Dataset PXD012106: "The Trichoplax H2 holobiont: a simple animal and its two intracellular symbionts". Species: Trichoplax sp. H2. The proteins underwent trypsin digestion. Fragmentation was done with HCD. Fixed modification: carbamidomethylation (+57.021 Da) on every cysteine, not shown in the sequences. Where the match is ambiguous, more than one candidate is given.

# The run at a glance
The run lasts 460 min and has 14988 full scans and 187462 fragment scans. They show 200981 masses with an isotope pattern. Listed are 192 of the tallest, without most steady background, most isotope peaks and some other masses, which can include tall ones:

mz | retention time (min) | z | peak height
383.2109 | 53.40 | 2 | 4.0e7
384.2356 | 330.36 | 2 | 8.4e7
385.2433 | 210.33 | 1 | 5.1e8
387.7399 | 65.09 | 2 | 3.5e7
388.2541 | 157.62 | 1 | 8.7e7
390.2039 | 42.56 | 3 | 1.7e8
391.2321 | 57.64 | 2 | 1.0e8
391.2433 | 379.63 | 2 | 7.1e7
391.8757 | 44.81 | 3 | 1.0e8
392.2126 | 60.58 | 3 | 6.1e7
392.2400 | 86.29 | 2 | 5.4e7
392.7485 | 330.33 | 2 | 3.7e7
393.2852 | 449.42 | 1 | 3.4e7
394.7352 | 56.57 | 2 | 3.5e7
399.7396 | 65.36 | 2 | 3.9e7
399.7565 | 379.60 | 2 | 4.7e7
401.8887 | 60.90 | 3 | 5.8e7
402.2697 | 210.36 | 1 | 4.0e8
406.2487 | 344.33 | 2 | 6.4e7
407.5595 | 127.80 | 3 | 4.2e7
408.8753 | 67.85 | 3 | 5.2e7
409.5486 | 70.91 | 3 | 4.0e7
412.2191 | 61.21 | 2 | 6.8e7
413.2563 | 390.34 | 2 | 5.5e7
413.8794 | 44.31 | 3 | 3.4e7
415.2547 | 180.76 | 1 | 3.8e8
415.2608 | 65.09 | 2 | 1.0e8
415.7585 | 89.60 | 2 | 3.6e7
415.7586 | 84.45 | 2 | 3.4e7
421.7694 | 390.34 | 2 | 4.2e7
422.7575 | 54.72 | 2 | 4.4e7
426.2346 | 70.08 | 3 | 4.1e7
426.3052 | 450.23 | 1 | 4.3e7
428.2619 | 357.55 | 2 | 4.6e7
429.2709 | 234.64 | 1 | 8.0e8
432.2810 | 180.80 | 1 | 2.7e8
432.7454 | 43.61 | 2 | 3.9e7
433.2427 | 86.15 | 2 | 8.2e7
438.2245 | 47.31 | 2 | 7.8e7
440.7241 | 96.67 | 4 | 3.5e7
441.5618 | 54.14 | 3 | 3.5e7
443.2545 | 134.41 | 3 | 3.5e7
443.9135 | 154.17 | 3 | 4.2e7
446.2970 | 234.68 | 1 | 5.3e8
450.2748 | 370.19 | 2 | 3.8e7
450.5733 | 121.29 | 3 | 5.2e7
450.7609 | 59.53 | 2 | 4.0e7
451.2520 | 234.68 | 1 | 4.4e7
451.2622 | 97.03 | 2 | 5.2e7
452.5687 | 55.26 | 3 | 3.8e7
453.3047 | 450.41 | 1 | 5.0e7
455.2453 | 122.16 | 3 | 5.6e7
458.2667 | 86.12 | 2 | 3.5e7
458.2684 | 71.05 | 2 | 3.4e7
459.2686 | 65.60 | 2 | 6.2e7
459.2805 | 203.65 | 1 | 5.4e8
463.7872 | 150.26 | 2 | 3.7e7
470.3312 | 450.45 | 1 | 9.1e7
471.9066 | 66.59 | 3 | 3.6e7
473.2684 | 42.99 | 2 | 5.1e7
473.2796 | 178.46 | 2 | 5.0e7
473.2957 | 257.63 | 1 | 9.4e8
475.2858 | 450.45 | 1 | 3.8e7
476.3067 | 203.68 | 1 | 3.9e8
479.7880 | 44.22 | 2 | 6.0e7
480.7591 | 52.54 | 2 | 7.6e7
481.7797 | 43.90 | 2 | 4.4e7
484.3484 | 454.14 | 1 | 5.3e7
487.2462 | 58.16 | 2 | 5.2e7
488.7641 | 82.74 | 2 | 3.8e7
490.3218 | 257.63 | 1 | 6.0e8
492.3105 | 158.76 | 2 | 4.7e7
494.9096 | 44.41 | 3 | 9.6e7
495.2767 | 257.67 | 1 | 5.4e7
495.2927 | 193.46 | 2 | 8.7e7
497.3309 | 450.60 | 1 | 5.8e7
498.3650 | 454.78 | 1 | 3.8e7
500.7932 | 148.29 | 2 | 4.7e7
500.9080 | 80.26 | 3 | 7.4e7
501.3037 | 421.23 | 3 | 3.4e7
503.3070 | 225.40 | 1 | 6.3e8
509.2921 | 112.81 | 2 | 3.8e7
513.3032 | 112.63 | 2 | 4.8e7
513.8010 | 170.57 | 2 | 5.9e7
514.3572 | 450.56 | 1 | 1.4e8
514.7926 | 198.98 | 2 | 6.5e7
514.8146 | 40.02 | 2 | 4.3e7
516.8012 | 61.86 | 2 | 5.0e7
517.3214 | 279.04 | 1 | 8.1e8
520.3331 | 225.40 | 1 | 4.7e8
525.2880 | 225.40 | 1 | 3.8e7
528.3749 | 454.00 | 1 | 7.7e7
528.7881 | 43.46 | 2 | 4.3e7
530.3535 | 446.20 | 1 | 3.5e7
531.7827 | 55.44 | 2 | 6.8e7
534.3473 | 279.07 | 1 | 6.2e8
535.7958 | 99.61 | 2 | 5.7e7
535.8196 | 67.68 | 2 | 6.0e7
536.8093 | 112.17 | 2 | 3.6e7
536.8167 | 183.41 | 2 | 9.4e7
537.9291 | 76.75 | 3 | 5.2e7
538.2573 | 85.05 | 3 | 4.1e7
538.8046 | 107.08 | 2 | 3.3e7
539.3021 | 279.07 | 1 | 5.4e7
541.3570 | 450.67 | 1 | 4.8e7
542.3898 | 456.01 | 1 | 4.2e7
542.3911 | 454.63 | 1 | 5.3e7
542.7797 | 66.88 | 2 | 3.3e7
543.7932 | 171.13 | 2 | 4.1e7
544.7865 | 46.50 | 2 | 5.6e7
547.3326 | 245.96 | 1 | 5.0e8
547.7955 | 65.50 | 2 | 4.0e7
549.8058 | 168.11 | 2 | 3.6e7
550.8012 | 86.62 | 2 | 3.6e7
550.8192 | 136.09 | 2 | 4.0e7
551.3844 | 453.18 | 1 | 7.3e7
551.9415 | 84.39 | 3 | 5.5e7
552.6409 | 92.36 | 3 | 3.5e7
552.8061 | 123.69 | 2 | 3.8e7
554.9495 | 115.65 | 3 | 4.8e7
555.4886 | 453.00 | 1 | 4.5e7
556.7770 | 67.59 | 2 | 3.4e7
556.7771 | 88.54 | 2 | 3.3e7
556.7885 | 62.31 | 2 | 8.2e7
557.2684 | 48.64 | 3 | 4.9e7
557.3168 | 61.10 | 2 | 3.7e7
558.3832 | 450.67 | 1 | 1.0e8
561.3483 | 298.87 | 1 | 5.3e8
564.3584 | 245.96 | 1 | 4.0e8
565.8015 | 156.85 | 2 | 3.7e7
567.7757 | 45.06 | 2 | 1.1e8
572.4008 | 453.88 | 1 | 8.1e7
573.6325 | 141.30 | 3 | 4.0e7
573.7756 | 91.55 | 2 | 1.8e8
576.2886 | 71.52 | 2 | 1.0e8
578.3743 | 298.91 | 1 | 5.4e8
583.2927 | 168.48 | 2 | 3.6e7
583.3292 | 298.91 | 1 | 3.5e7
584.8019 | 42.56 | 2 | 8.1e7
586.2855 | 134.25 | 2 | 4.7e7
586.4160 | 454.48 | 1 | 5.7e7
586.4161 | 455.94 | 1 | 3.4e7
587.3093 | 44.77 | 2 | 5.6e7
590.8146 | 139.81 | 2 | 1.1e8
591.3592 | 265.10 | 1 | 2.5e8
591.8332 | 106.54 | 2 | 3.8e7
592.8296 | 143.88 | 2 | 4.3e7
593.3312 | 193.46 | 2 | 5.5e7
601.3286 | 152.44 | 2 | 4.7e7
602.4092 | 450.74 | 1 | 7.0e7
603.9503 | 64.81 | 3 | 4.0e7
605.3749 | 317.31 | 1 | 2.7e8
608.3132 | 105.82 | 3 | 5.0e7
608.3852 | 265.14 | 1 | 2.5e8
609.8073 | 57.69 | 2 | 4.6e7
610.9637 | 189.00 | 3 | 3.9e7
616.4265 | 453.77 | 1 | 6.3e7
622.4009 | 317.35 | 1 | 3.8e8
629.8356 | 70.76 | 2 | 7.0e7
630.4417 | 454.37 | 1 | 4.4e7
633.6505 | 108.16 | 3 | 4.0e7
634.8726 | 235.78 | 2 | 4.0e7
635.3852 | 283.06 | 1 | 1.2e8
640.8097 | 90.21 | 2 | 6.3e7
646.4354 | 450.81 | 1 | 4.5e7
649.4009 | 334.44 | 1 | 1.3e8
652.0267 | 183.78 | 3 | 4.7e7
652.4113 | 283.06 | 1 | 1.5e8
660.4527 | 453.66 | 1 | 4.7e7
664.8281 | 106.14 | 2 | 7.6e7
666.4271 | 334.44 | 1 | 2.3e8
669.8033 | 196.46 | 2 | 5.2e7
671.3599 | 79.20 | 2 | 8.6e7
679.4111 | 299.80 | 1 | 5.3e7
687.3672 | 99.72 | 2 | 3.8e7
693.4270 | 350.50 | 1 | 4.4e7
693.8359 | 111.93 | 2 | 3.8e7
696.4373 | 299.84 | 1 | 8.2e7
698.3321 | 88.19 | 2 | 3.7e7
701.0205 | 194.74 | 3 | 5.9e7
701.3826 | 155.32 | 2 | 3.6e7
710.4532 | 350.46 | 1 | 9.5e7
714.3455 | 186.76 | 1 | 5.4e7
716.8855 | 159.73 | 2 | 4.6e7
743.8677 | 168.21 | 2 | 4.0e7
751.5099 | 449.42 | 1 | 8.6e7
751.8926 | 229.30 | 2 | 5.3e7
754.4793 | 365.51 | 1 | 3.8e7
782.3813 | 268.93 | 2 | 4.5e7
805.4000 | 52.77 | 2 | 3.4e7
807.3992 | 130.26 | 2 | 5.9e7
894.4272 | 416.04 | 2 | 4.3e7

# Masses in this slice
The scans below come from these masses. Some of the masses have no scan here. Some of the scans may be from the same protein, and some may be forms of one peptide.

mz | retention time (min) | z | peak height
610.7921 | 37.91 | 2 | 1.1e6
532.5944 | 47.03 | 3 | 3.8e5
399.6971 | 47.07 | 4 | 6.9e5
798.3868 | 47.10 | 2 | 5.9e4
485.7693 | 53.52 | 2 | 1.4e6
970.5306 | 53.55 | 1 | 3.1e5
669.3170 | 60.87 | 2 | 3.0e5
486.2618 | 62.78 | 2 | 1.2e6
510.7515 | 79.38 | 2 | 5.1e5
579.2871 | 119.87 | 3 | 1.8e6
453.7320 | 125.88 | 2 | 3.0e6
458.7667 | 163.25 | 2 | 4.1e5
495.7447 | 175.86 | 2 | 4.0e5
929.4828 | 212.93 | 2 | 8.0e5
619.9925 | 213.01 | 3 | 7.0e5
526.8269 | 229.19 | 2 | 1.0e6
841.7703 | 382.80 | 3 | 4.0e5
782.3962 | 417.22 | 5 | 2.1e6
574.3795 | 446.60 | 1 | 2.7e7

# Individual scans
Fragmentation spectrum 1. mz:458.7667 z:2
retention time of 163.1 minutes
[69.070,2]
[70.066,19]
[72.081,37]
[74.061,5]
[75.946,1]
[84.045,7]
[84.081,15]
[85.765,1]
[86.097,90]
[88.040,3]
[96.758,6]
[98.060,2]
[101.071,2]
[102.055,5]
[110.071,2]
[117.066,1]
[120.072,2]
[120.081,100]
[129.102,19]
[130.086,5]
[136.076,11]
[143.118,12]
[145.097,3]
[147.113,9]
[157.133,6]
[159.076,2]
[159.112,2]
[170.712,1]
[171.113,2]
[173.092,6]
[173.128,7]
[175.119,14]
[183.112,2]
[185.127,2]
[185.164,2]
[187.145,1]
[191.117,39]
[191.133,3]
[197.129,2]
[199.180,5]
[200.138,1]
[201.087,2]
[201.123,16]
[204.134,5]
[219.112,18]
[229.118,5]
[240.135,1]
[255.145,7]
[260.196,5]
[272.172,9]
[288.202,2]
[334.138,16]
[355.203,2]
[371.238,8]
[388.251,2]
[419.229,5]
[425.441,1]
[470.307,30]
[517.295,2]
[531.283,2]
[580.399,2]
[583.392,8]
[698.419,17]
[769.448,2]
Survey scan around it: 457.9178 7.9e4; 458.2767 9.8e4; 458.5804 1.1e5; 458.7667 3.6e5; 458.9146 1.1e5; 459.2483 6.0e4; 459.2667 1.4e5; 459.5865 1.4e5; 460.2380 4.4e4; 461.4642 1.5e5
Annotated peaks: 70.07 (imm P) | 72.08 (imm V) | 86.10 (imm L/I) | 88.04 (imm D) | 120.08 (imm F) | 175.12 (y1) | 191.12 (a2) | 197.13 (int VP) | 201.12 (int DI-CO) | 219.11 (b2) | 229.12 (int DI) | 255.15 (y2-NH3) | 272.17 (y2) | 334.14 (b3) | 371.24 (y3) | 470.31 (y4) | 583.39 (y5) | 698.42 (y6) | 769.45 (y7)
Best hit: FADIVVPR - 0.99

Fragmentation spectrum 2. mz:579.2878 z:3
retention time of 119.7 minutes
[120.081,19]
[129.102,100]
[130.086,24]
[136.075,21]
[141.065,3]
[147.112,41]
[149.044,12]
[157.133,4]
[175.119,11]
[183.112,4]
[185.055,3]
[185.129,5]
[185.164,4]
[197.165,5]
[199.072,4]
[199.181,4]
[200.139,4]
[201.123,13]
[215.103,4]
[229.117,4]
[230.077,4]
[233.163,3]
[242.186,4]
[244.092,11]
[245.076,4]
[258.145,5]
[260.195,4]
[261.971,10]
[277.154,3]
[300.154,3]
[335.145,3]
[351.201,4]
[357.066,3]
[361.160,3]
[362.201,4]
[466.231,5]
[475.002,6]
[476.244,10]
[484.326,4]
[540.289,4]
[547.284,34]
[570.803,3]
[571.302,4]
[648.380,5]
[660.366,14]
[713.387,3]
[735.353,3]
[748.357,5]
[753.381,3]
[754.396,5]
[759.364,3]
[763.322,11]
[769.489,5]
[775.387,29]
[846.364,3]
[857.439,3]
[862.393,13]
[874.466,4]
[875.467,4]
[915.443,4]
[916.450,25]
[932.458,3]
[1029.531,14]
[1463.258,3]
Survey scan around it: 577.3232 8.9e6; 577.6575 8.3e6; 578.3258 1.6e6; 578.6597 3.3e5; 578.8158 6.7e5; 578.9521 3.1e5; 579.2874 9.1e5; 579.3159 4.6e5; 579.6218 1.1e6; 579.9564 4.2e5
Annotated peaks: 120.08 (imm F) | 129.10 (y1-H2O) | 130.09 (y1-NH3) | 147.11 (y1) | 300.15 (int DIA) | 362.20 (y3) | 476.24 (y4) | 547.28 (y5) | 660.37 (y6) | 763.32 (b6) | 775.39 (y7) | 857.44 (y8-NH3) | 862.39 (b7) | 874.47 (y8) | 875.47 (y8 isotope)
Best hit: FKNEDEVVDIANNTK - 0.99

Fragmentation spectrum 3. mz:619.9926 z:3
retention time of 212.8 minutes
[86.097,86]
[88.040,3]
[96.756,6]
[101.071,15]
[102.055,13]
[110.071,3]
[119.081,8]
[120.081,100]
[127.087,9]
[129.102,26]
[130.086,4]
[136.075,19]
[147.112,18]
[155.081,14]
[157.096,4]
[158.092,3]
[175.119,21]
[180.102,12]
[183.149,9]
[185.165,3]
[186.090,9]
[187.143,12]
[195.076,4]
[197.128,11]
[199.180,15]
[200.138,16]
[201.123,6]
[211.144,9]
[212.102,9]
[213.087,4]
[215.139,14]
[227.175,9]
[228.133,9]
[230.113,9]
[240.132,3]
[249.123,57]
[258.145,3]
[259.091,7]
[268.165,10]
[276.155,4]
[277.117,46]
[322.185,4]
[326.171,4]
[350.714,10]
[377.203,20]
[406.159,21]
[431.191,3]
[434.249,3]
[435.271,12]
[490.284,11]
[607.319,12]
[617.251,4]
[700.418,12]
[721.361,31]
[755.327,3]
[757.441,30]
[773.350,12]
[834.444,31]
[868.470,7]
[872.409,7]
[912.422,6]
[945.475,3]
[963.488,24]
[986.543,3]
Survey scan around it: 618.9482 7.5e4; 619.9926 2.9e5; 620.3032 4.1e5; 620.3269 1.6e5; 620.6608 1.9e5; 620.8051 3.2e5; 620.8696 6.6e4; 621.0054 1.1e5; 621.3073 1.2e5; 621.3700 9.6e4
Annotated peaks: 86.10 (imm L/I) | 101.07 (imm Q) | 102.06 (imm E) | 120.08 (imm F) | 127.09 (int GP-CO) | 129.10 (a2) | 130.09 (y1-NH3) | 147.11 (y1) | 155.08 (int GP) | 157.10 (b2) | 180.10 (y3-H2O++) | 183.15 (int PL-CO) | 187.14 (int IT-CO) | 197.13 (int IT-H2O) | 199.18 (int LI-CO) | 201.12 (int VT) | 211.14 (int PL) | 212.10 (int GPG) | 215.14 (int IT) | 227.18 (int LI) | 230.11 (int TQ) | 258.15 (y2-H2O) | 259.09 (int EE) | 268.17 (int GPL) | 276.16 (y2) | 350.71 (y6++) | 377.20 (y3) | 431.19 (int PGFE) | 434.25 (y8-H2O++) | 490.28 (y4) | 617.25 (int PGFEEG) | 700.42 (y6) | 755.33 (b8-H2O) | 757.44 (y7) | 773.35 (b8) | 868.47 (y8-NH3) | 872.41 (b9) | 986.54 (y9)
Best hit: VGPGFEEGVTQGPLITEK - 0.99
Looks chimeric with: FEELNGDLFR, charge 2, m/z 620.30; its peaks: 175.12 (y1) | 277.12 (b2) | 322.19 (y2) | 406.16 (b3) | 435.27 (y3) | 607.32 (y5) | 721.36 (y6) | 834.44 (y7) | 963.49 (y8)

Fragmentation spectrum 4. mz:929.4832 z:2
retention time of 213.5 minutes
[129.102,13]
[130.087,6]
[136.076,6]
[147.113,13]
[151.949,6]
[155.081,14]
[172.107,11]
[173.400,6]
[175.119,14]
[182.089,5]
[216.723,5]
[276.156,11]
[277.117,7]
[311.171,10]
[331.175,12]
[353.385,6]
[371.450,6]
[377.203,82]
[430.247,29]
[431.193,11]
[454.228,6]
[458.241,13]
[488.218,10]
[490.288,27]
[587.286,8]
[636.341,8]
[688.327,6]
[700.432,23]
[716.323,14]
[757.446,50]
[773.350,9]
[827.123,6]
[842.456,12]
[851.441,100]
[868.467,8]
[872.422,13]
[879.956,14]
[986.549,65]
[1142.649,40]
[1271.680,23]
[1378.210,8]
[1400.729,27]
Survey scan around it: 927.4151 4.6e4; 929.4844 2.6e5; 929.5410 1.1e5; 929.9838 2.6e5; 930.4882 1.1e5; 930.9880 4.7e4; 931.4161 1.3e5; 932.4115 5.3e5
The same neutral mass as scan 3, at another charge. Recurring here: that scan's b9, y1, y2, y3, y4, y6, y7 and y9.
Annotated peaks: 129.10 (a2) | 130.09 (y1-NH3) | 147.11 (y1) | 155.08 (int GP) | 276.16 (y2) | 277.12 (int FE) | 311.17 (b4) | 377.20 (y3) | 430.25 (a5) | 431.19 (int PGFE) | 458.24 (b5) | 490.29 (y4) | 587.29 (b6) | 636.34 (y12++) | 688.33 (a7) | 700.43 (y6) | 716.32 (b7) | 757.45 (y7) | 773.35 (b8) | 851.44 (y16++) | 868.47 (y8-NH3) | 872.42 (b9) | 879.96 (y17++) | 986.55 (y9) | 1142.65 (y11) | 1271.68 (y12) | 1400.73 (y13)
Best hit: VGPGFEEGVTQGPLITEK - 0.99

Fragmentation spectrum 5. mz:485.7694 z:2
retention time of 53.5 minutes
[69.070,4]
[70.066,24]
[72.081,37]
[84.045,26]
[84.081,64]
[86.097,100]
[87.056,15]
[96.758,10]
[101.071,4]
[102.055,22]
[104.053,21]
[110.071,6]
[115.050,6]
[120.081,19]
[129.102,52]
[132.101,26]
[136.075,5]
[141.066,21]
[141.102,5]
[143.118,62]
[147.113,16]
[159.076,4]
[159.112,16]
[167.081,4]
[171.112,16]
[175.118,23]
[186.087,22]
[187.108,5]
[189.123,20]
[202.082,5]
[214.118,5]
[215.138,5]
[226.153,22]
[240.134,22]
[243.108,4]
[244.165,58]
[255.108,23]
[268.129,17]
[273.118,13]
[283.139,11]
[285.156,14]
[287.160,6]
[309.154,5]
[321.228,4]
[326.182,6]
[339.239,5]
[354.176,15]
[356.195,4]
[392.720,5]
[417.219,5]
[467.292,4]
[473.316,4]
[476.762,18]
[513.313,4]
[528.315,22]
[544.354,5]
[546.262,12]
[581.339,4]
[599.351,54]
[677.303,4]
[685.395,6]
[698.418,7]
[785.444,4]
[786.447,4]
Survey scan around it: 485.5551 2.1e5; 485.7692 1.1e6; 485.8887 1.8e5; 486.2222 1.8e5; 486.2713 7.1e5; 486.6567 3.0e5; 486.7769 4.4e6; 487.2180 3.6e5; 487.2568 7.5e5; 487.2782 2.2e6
Annotated peaks: 70.07 (imm P) | 84.05 (imm Q-NH3) | 84.08 (imm K-NH3) | 86.10 (imm L/I) | 87.06 (imm N) | 101.07 (imm Q) | 132.10 (y1) | 171.11 (y2-H2O) | 189.12 (y2) | 226.15 (b2) | 285.16 (y3-H2O) | 321.23 (b3-H2O) | 326.18 (b6-NH3++) | 339.24 (b3) | 467.29 (b4) | 476.76 (precursor-H2O++) | 581.34 (b5)
Best hit: KPLQNSNGI - 0.99

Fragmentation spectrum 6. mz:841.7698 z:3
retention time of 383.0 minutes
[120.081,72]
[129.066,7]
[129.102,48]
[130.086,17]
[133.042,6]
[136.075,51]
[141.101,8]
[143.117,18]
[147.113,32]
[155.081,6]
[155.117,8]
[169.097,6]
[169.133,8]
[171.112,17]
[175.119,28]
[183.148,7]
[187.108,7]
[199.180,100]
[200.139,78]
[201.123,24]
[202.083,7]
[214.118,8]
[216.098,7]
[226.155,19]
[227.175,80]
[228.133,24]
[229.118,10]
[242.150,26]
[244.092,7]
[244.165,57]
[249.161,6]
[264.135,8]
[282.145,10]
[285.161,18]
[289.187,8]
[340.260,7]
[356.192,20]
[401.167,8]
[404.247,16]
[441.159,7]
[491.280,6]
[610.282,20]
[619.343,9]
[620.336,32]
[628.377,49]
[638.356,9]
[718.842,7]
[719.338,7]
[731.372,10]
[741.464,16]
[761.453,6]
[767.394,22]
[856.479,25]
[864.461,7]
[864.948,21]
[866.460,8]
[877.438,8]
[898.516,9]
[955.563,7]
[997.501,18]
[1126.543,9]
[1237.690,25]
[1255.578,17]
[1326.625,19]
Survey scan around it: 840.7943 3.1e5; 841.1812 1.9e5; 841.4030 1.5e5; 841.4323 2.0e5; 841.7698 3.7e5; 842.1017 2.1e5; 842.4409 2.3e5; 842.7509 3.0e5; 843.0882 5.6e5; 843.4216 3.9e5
Annotated peaks: 129.10 (y1-H2O) | 130.09 (y1-NH3) | 136.08 (imm Y) | 147.11 (y1) | 199.18 (a2) | 226.16 (y2-H2O) | 227.18 (b2) | 244.17 (y2) | 340.26 (b3) | 619.34 (y10++) | 761.45 (y6) | 898.52 (y7) | 1237.69 (y10)
Best hit: ILIQTNEETDEPELHYLQLPK - 0.90

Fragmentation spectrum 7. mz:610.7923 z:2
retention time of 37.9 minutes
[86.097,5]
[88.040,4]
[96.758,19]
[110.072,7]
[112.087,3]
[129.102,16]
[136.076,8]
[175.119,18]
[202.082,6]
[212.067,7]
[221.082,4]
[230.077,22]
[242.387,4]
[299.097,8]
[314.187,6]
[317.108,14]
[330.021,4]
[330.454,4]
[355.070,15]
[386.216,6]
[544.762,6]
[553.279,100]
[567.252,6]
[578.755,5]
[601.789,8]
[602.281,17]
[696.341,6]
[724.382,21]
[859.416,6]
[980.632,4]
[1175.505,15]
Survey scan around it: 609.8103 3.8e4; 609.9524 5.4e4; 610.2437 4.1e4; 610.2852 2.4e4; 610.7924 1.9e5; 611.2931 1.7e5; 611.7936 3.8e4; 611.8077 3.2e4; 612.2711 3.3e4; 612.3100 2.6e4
Annotated peaks: no assignments
Best hit: unknown

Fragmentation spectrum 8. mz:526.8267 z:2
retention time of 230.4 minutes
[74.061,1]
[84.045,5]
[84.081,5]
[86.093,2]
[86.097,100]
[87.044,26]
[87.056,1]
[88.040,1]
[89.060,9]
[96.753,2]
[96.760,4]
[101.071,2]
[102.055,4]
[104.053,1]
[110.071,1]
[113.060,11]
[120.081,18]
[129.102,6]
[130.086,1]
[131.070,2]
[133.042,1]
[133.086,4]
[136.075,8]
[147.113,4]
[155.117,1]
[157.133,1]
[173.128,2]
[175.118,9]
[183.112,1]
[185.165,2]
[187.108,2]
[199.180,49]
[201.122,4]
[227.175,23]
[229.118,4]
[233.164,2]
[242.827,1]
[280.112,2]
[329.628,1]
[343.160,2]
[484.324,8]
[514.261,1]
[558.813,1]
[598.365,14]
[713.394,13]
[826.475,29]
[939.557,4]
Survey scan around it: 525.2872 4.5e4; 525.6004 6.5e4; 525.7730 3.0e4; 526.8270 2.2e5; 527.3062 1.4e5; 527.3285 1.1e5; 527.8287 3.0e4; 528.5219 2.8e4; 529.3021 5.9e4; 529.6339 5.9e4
Annotated peaks: 86.10 (imm L/I) | 87.06 (imm N) | 88.04 (imm D) | 175.12 (y1) | 199.18 (a2) | 201.12 (int LD-CO) | 227.18 (b2) | 229.12 (int LD) | 343.16 (int LDN) | 484.32 (y4) | 598.37 (y5) | 713.39 (y6) | 826.48 (y7) | 939.56 (y8)
Best hit: LLLDNPLVR - 0.99

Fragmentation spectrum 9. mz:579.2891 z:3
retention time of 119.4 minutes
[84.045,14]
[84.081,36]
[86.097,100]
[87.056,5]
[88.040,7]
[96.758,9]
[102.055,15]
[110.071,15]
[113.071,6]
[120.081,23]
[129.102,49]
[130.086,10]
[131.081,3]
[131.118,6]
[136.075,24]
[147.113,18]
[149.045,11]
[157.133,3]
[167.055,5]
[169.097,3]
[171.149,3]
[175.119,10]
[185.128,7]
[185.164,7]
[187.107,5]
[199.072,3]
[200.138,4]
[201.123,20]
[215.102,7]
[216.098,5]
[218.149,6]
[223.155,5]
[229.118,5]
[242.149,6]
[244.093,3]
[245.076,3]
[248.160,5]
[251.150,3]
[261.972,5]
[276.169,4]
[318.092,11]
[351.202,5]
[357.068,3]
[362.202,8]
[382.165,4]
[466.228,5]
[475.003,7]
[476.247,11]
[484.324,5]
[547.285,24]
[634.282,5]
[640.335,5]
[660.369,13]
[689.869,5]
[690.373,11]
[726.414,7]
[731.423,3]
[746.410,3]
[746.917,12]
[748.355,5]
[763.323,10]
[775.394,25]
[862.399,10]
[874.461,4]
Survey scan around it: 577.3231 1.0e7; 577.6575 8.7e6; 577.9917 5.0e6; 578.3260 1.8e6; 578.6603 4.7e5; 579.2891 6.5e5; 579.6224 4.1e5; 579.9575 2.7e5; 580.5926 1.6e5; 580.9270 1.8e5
Same precursor as scan 2 and at about the same time. The peaks in common include scan 2's b7, y1, y3, y4, y5, y6, y7 and y8.
Annotated peaks: 84.05 (imm E-H2O) | 84.08 (imm K-NH3) | 86.10 (imm L/I) | 87.06 (imm N) | 88.04 (imm D) | 102.06 (imm E) | 120.08 (imm F) | 129.10 (y1-H2O) | 130.09 (y1-NH3) | 147.11 (y1) | 157.13 (int IA-CO) | 185.13 (int IA) | 187.11 (int VD-CO) | 201.12 (int EV-CO) | 215.10 (int VD) | 216.10 (int NT) | 229.12 (int EV) | 244.09 (int NE) | 245.08 (int ED) | 248.16 (y2) | 276.17 (b2) | 362.20 (y3) | 382.17 (b6++) | 476.25 (y4) | 547.29 (y5) | 634.28 (b5) | 660.37 (y6) | 763.32 (b6) | 775.39 (y7) | 862.40 (b7) | 874.46 (y8)
Best hit: FKNEDEVVDIANNTK - 0.99

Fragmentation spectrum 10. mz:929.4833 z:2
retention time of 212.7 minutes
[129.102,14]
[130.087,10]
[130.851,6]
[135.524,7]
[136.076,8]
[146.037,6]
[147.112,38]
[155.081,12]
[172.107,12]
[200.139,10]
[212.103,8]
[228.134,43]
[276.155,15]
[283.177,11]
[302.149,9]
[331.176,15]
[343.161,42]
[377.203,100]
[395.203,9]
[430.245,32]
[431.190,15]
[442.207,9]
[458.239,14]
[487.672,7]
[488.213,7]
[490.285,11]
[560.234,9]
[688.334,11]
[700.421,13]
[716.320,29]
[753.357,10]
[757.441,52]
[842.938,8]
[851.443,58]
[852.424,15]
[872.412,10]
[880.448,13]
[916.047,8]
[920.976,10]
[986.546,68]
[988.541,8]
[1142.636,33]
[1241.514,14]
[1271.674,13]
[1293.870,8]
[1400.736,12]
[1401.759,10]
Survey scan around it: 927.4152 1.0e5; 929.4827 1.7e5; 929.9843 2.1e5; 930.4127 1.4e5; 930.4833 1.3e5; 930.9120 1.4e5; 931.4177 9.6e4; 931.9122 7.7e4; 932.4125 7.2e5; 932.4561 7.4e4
Same precursor as scan 4. The peaks in common include that scan's y4, y6, y7, y9, y11, y12, y13 and y16++.
Annotated peaks: 129.10 (a2) | 130.09 (y1-NH3) | 147.11 (y1) | 155.08 (int GP) | 212.10 (int GPG) | 276.16 (y2) | 302.15 (int PGF) | 377.20 (y3) | 430.25 (a5) | 431.19 (int PGFE) | 458.24 (b5) | 490.29 (y4) | 560.23 (int PGFEE) | 700.42 (y6) | 716.32 (b7) | 757.44 (y7) | 851.44 (y16++) | 872.41 (b9) | 920.98 (precursor-NH3++) | 986.55 (y9) | 1142.64 (y11) | 1271.67 (y12) | 1400.74 (y13)
Best hit: VGPGFEEGVTQGPLITEK - 0.99

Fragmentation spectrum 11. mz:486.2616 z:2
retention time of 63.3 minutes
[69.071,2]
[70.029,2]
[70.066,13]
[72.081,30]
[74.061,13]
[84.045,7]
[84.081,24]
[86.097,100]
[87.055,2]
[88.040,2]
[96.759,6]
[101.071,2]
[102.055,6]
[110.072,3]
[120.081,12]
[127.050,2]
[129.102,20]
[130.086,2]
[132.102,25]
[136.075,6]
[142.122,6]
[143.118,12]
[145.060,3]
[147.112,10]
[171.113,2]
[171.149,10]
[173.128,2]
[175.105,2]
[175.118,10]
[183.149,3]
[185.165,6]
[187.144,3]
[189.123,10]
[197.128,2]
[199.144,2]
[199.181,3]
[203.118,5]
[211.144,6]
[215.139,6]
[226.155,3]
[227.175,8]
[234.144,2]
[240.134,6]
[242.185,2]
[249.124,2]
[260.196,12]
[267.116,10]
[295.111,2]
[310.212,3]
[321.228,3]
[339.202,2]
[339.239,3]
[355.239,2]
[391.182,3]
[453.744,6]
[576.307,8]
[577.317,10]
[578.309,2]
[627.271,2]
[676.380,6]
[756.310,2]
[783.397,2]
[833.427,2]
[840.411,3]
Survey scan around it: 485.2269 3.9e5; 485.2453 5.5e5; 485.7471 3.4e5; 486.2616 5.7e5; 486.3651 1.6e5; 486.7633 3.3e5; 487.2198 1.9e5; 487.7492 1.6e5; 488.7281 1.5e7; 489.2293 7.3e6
Compared with scan 5, this peptide measures about 0.98 Da heavier. Recurring here: scan 5's b2, b3, y1 and y2.
Annotated peaks: 70.07 (imm P) | 84.05 (imm Q-NH3) | 84.08 (imm K-NH3) | 86.10 (imm L/I) | 87.06 (imm N) | 101.07 (imm Q) | 132.10 (y1) | 171.11 (y2-H2O) | 189.12 (y2) | 226.16 (b2) | 321.23 (b3-H2O) | 339.20 (int PLQ) | 339.24 (b3) | 391.18 (y4) | 783.40 (b7)
Best hit: KPLQNSN[+0.9840]GI - 0.60

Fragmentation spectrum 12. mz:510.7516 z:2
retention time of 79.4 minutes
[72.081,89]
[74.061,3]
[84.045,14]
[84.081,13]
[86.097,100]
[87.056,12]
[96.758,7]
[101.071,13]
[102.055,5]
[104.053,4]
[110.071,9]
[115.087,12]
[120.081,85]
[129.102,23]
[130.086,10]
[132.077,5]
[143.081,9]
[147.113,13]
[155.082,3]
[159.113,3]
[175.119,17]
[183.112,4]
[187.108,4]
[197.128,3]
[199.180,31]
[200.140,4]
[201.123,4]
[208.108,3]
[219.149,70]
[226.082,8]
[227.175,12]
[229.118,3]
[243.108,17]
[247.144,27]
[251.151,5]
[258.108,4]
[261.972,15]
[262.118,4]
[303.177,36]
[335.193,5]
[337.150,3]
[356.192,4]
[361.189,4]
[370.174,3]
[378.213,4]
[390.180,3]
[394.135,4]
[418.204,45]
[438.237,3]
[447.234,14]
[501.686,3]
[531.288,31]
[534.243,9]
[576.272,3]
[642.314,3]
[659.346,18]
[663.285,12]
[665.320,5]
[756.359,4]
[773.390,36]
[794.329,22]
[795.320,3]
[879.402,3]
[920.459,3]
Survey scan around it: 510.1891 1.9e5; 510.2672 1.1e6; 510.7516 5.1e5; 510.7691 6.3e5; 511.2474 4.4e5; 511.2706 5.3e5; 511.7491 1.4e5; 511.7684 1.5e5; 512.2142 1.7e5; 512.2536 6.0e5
Annotated peaks: 84.05 (imm E-H2O) | 86.10 (imm L/I) | 101.07 (imm Q) | 102.06 (imm E) | 104.05 (imm M) | 175.12 (y1) | 199.18 (a2) | 227.18 (b2) | 534.24 (y4) | 663.29 (y5) | 794.33 (y6)
Best hit: LLMEQCAR - 0.98

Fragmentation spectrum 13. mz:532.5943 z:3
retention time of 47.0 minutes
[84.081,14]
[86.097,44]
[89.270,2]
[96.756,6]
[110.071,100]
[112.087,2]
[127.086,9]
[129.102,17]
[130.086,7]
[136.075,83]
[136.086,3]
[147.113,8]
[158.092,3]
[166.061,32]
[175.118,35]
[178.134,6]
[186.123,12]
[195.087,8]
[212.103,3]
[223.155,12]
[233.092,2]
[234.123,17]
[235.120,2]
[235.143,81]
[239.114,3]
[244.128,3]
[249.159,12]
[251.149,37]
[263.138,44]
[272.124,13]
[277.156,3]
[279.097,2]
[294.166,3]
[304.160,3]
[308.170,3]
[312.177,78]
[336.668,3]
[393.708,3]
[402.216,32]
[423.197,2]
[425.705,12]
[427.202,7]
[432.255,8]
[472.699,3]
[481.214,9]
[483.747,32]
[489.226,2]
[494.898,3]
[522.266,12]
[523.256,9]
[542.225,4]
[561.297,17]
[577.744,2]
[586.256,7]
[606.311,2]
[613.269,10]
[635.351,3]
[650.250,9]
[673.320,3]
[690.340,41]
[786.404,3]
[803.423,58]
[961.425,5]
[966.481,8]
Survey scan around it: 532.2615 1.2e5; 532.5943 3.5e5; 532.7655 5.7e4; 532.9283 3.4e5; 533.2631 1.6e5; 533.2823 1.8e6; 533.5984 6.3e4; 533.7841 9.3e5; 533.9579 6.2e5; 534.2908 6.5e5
Annotated peaks: 86.10 (imm L/I) | 110.07 (imm H) | 112.09 (imm R-NH3) | 158.09 (y1-NH3) | 175.12 (y1) | 195.09 (int HG) | 212.10 (b4++) | 223.16 (a2) | 251.15 (b2) | 272.12 (int GDV) | 294.17 (y2-H2O) | 308.17 (b3) | 312.18 (y2) | 423.20 (b4) | 427.20 (y3) | 472.70 (y8-NH3++) | 481.21 (y8++) | 483.75 (b9-NH3++) | 494.90 (y13+++) | 522.27 (b5) | 542.23 (y4) | 613.27 (y5) | 635.35 (b6) | 650.25 (int PNHADD) | 673.32 (y12++) | 961.43 (y8) | 966.48 (b9-NH3)
Best hit: IHGDVLPNHADDHR - 0.99
Looks chimeric with: VYLEEKER, charge 2, m/z 533.28; its peaks: 263.14 (b2) | 304.16 (y2) | 432.26 (y3) | 561.30 (y4) | 690.34 (y5) | 803.42 (y6)

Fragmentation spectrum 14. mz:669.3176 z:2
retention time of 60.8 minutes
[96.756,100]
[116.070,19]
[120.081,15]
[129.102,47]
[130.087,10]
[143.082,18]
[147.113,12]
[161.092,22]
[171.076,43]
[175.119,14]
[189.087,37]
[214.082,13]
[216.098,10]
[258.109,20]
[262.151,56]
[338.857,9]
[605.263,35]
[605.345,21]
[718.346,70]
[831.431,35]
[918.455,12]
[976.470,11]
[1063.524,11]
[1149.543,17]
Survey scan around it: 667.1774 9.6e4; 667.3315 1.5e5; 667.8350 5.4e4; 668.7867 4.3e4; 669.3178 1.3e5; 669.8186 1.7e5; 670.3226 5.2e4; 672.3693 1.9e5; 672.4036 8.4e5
Annotated peaks: 161.09 (a2) | 171.08 (b2-H2O) | 175.12 (y1) | 189.09 (b2) | 258.11 (b3-H2O) | 262.15 (y2) | 605.26 (y5) | 718.35 (y6) | 831.43 (y7) | 918.46 (y8) | 1149.54 (y11)
Best hit: STSSGSILNNDSR - 0.99

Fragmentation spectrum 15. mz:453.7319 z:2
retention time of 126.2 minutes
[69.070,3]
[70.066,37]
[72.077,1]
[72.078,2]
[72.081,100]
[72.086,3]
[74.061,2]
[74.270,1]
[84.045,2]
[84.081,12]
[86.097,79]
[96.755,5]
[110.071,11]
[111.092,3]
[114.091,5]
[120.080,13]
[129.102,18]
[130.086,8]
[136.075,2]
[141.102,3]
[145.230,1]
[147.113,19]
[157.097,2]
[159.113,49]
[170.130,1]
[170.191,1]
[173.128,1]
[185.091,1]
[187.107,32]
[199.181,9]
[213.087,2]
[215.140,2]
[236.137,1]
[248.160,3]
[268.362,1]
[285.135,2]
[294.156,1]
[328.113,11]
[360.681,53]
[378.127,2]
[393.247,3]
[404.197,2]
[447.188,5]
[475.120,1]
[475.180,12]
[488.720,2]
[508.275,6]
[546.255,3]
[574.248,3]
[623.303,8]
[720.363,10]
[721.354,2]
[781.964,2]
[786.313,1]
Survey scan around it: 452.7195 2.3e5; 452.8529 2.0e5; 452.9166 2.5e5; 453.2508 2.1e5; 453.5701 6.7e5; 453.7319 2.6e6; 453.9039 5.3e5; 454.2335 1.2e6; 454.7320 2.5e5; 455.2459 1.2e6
Annotated peaks: 70.07 (imm P) | 72.08 (imm V) | 84.08 (imm K-NH3) | 120.08 (imm F) | 129.10 (y1-H2O) | 130.09 (y1-NH3) | 147.11 (y1) | 157.10 (int SP-CO) | 159.11 (a2) | 185.09 (int SP) | 187.11 (b2) | 213.09 (int PD) | 328.11 (int PDD) | 360.68 (y6++) | 378.13 (int DDF) | 393.25 (y3) | 404.20 (y7++) | 475.18 (int PDDF) | 508.28 (y4) | 574.25 (int PDDFV) | 623.30 (y5)
Best hit: VSPDDFVK - 0.99

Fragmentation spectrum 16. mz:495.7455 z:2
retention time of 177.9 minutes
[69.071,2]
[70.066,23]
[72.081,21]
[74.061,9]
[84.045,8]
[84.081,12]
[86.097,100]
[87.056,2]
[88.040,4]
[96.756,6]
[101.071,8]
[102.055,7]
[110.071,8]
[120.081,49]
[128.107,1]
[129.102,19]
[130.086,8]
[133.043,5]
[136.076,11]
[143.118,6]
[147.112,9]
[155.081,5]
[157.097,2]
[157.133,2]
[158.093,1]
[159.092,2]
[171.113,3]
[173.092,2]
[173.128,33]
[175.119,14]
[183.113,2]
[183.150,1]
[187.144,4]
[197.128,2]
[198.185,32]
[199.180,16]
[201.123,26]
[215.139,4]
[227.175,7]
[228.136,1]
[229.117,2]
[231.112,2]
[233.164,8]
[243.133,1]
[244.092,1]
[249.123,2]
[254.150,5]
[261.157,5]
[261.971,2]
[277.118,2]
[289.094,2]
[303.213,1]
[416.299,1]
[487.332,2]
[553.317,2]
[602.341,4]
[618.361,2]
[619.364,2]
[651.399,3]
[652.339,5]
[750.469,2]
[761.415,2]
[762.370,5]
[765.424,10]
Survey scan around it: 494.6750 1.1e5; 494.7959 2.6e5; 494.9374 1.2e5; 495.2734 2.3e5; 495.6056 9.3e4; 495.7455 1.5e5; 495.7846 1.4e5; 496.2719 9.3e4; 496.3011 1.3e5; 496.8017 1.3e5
Annotated peaks: no assignments
Best hit: no peptide assigned

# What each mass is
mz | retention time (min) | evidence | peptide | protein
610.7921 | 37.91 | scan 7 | unlabelled | -
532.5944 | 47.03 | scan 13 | IHGDVLPNHADDHR | Succinate-semialdehyde dehydrogenase (B3RUT6)
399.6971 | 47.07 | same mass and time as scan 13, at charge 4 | IHGDVLPNHADDHR | Succinate-semialdehyde dehydrogenase (B3RUT6)
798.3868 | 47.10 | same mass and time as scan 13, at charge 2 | IHGDVLPNHADDHR | Succinate-semialdehyde dehydrogenase (B3RUT6)
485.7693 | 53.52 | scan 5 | KPLQNSNGI | Hydroxymethylglutaryl-CoA synthase (B3S1Q3)
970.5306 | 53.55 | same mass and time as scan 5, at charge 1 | KPLQNSNGI | Hydroxymethylglutaryl-CoA synthase (B3S1Q3)
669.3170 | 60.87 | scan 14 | STSSGSILNNDSR | Uridine kinase (B3S289)
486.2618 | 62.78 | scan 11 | KPLQNSN[+0.9840]GI (uncertain) | Hydroxymethylglutaryl-CoA synthase (B3S1Q3), if the peptide is right
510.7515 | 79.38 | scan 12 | LLMEQCAR | Succinate-semialdehyde dehydrogenase (B3RUT6)
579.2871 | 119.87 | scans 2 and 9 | FKNEDEVVDIANNTK | Succinate-semialdehyde dehydrogenase (B3RUT6)
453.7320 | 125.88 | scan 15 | VSPDDFVK | Hydroxymethylglutaryl-CoA synthase (B3S1Q3)
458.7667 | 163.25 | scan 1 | FADIVVPR | Uridine kinase (B3S289)
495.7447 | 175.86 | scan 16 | unlabelled | -
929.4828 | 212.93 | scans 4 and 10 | VGPGFEEGVTQGPLITEK | Succinate-semialdehyde dehydrogenase (B3RUT6)
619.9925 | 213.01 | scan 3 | VGPGFEEGVTQGPLITEK | Succinate-semialdehyde dehydrogenase (B3RUT6)
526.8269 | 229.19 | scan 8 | LLLDNPLVR | Succinate-semialdehyde dehydrogenase (B3RUT6)
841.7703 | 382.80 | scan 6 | ILIQTNEETDEPELHYLQLPK | Uridine kinase (B3S289)
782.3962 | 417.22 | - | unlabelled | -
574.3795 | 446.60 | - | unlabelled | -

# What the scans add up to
- Scans 1, 6 and 14: 3 peptides of Uridine kinase (TRIADDRAFT_50478, B3S289, Trichoplax adhaerens). These scans cover residues 4-16, 223-230 and 371-391 of its 481 residues.
- Scans 2, 3, 4, 8, 9, 10, 12 and 13: 5 peptides of Succinate-semialdehyde dehydrogenase (TRIADDRAFT_63836, B3RUT6, Trichoplax adhaerens). These scans cover residues 136-149, 232-240, 253-260, 332-349 and 411-425 of its 498 residues.
- Scans 5 and 15: 2 peptides of Hydroxymethylglutaryl-CoA synthase (TRIADDRAFT_27878, B3S1Q3, Trichoplax adhaerens). These scans cover residues 407-414 and 458-466 of its 466 residues. Scan 11 may belong here too.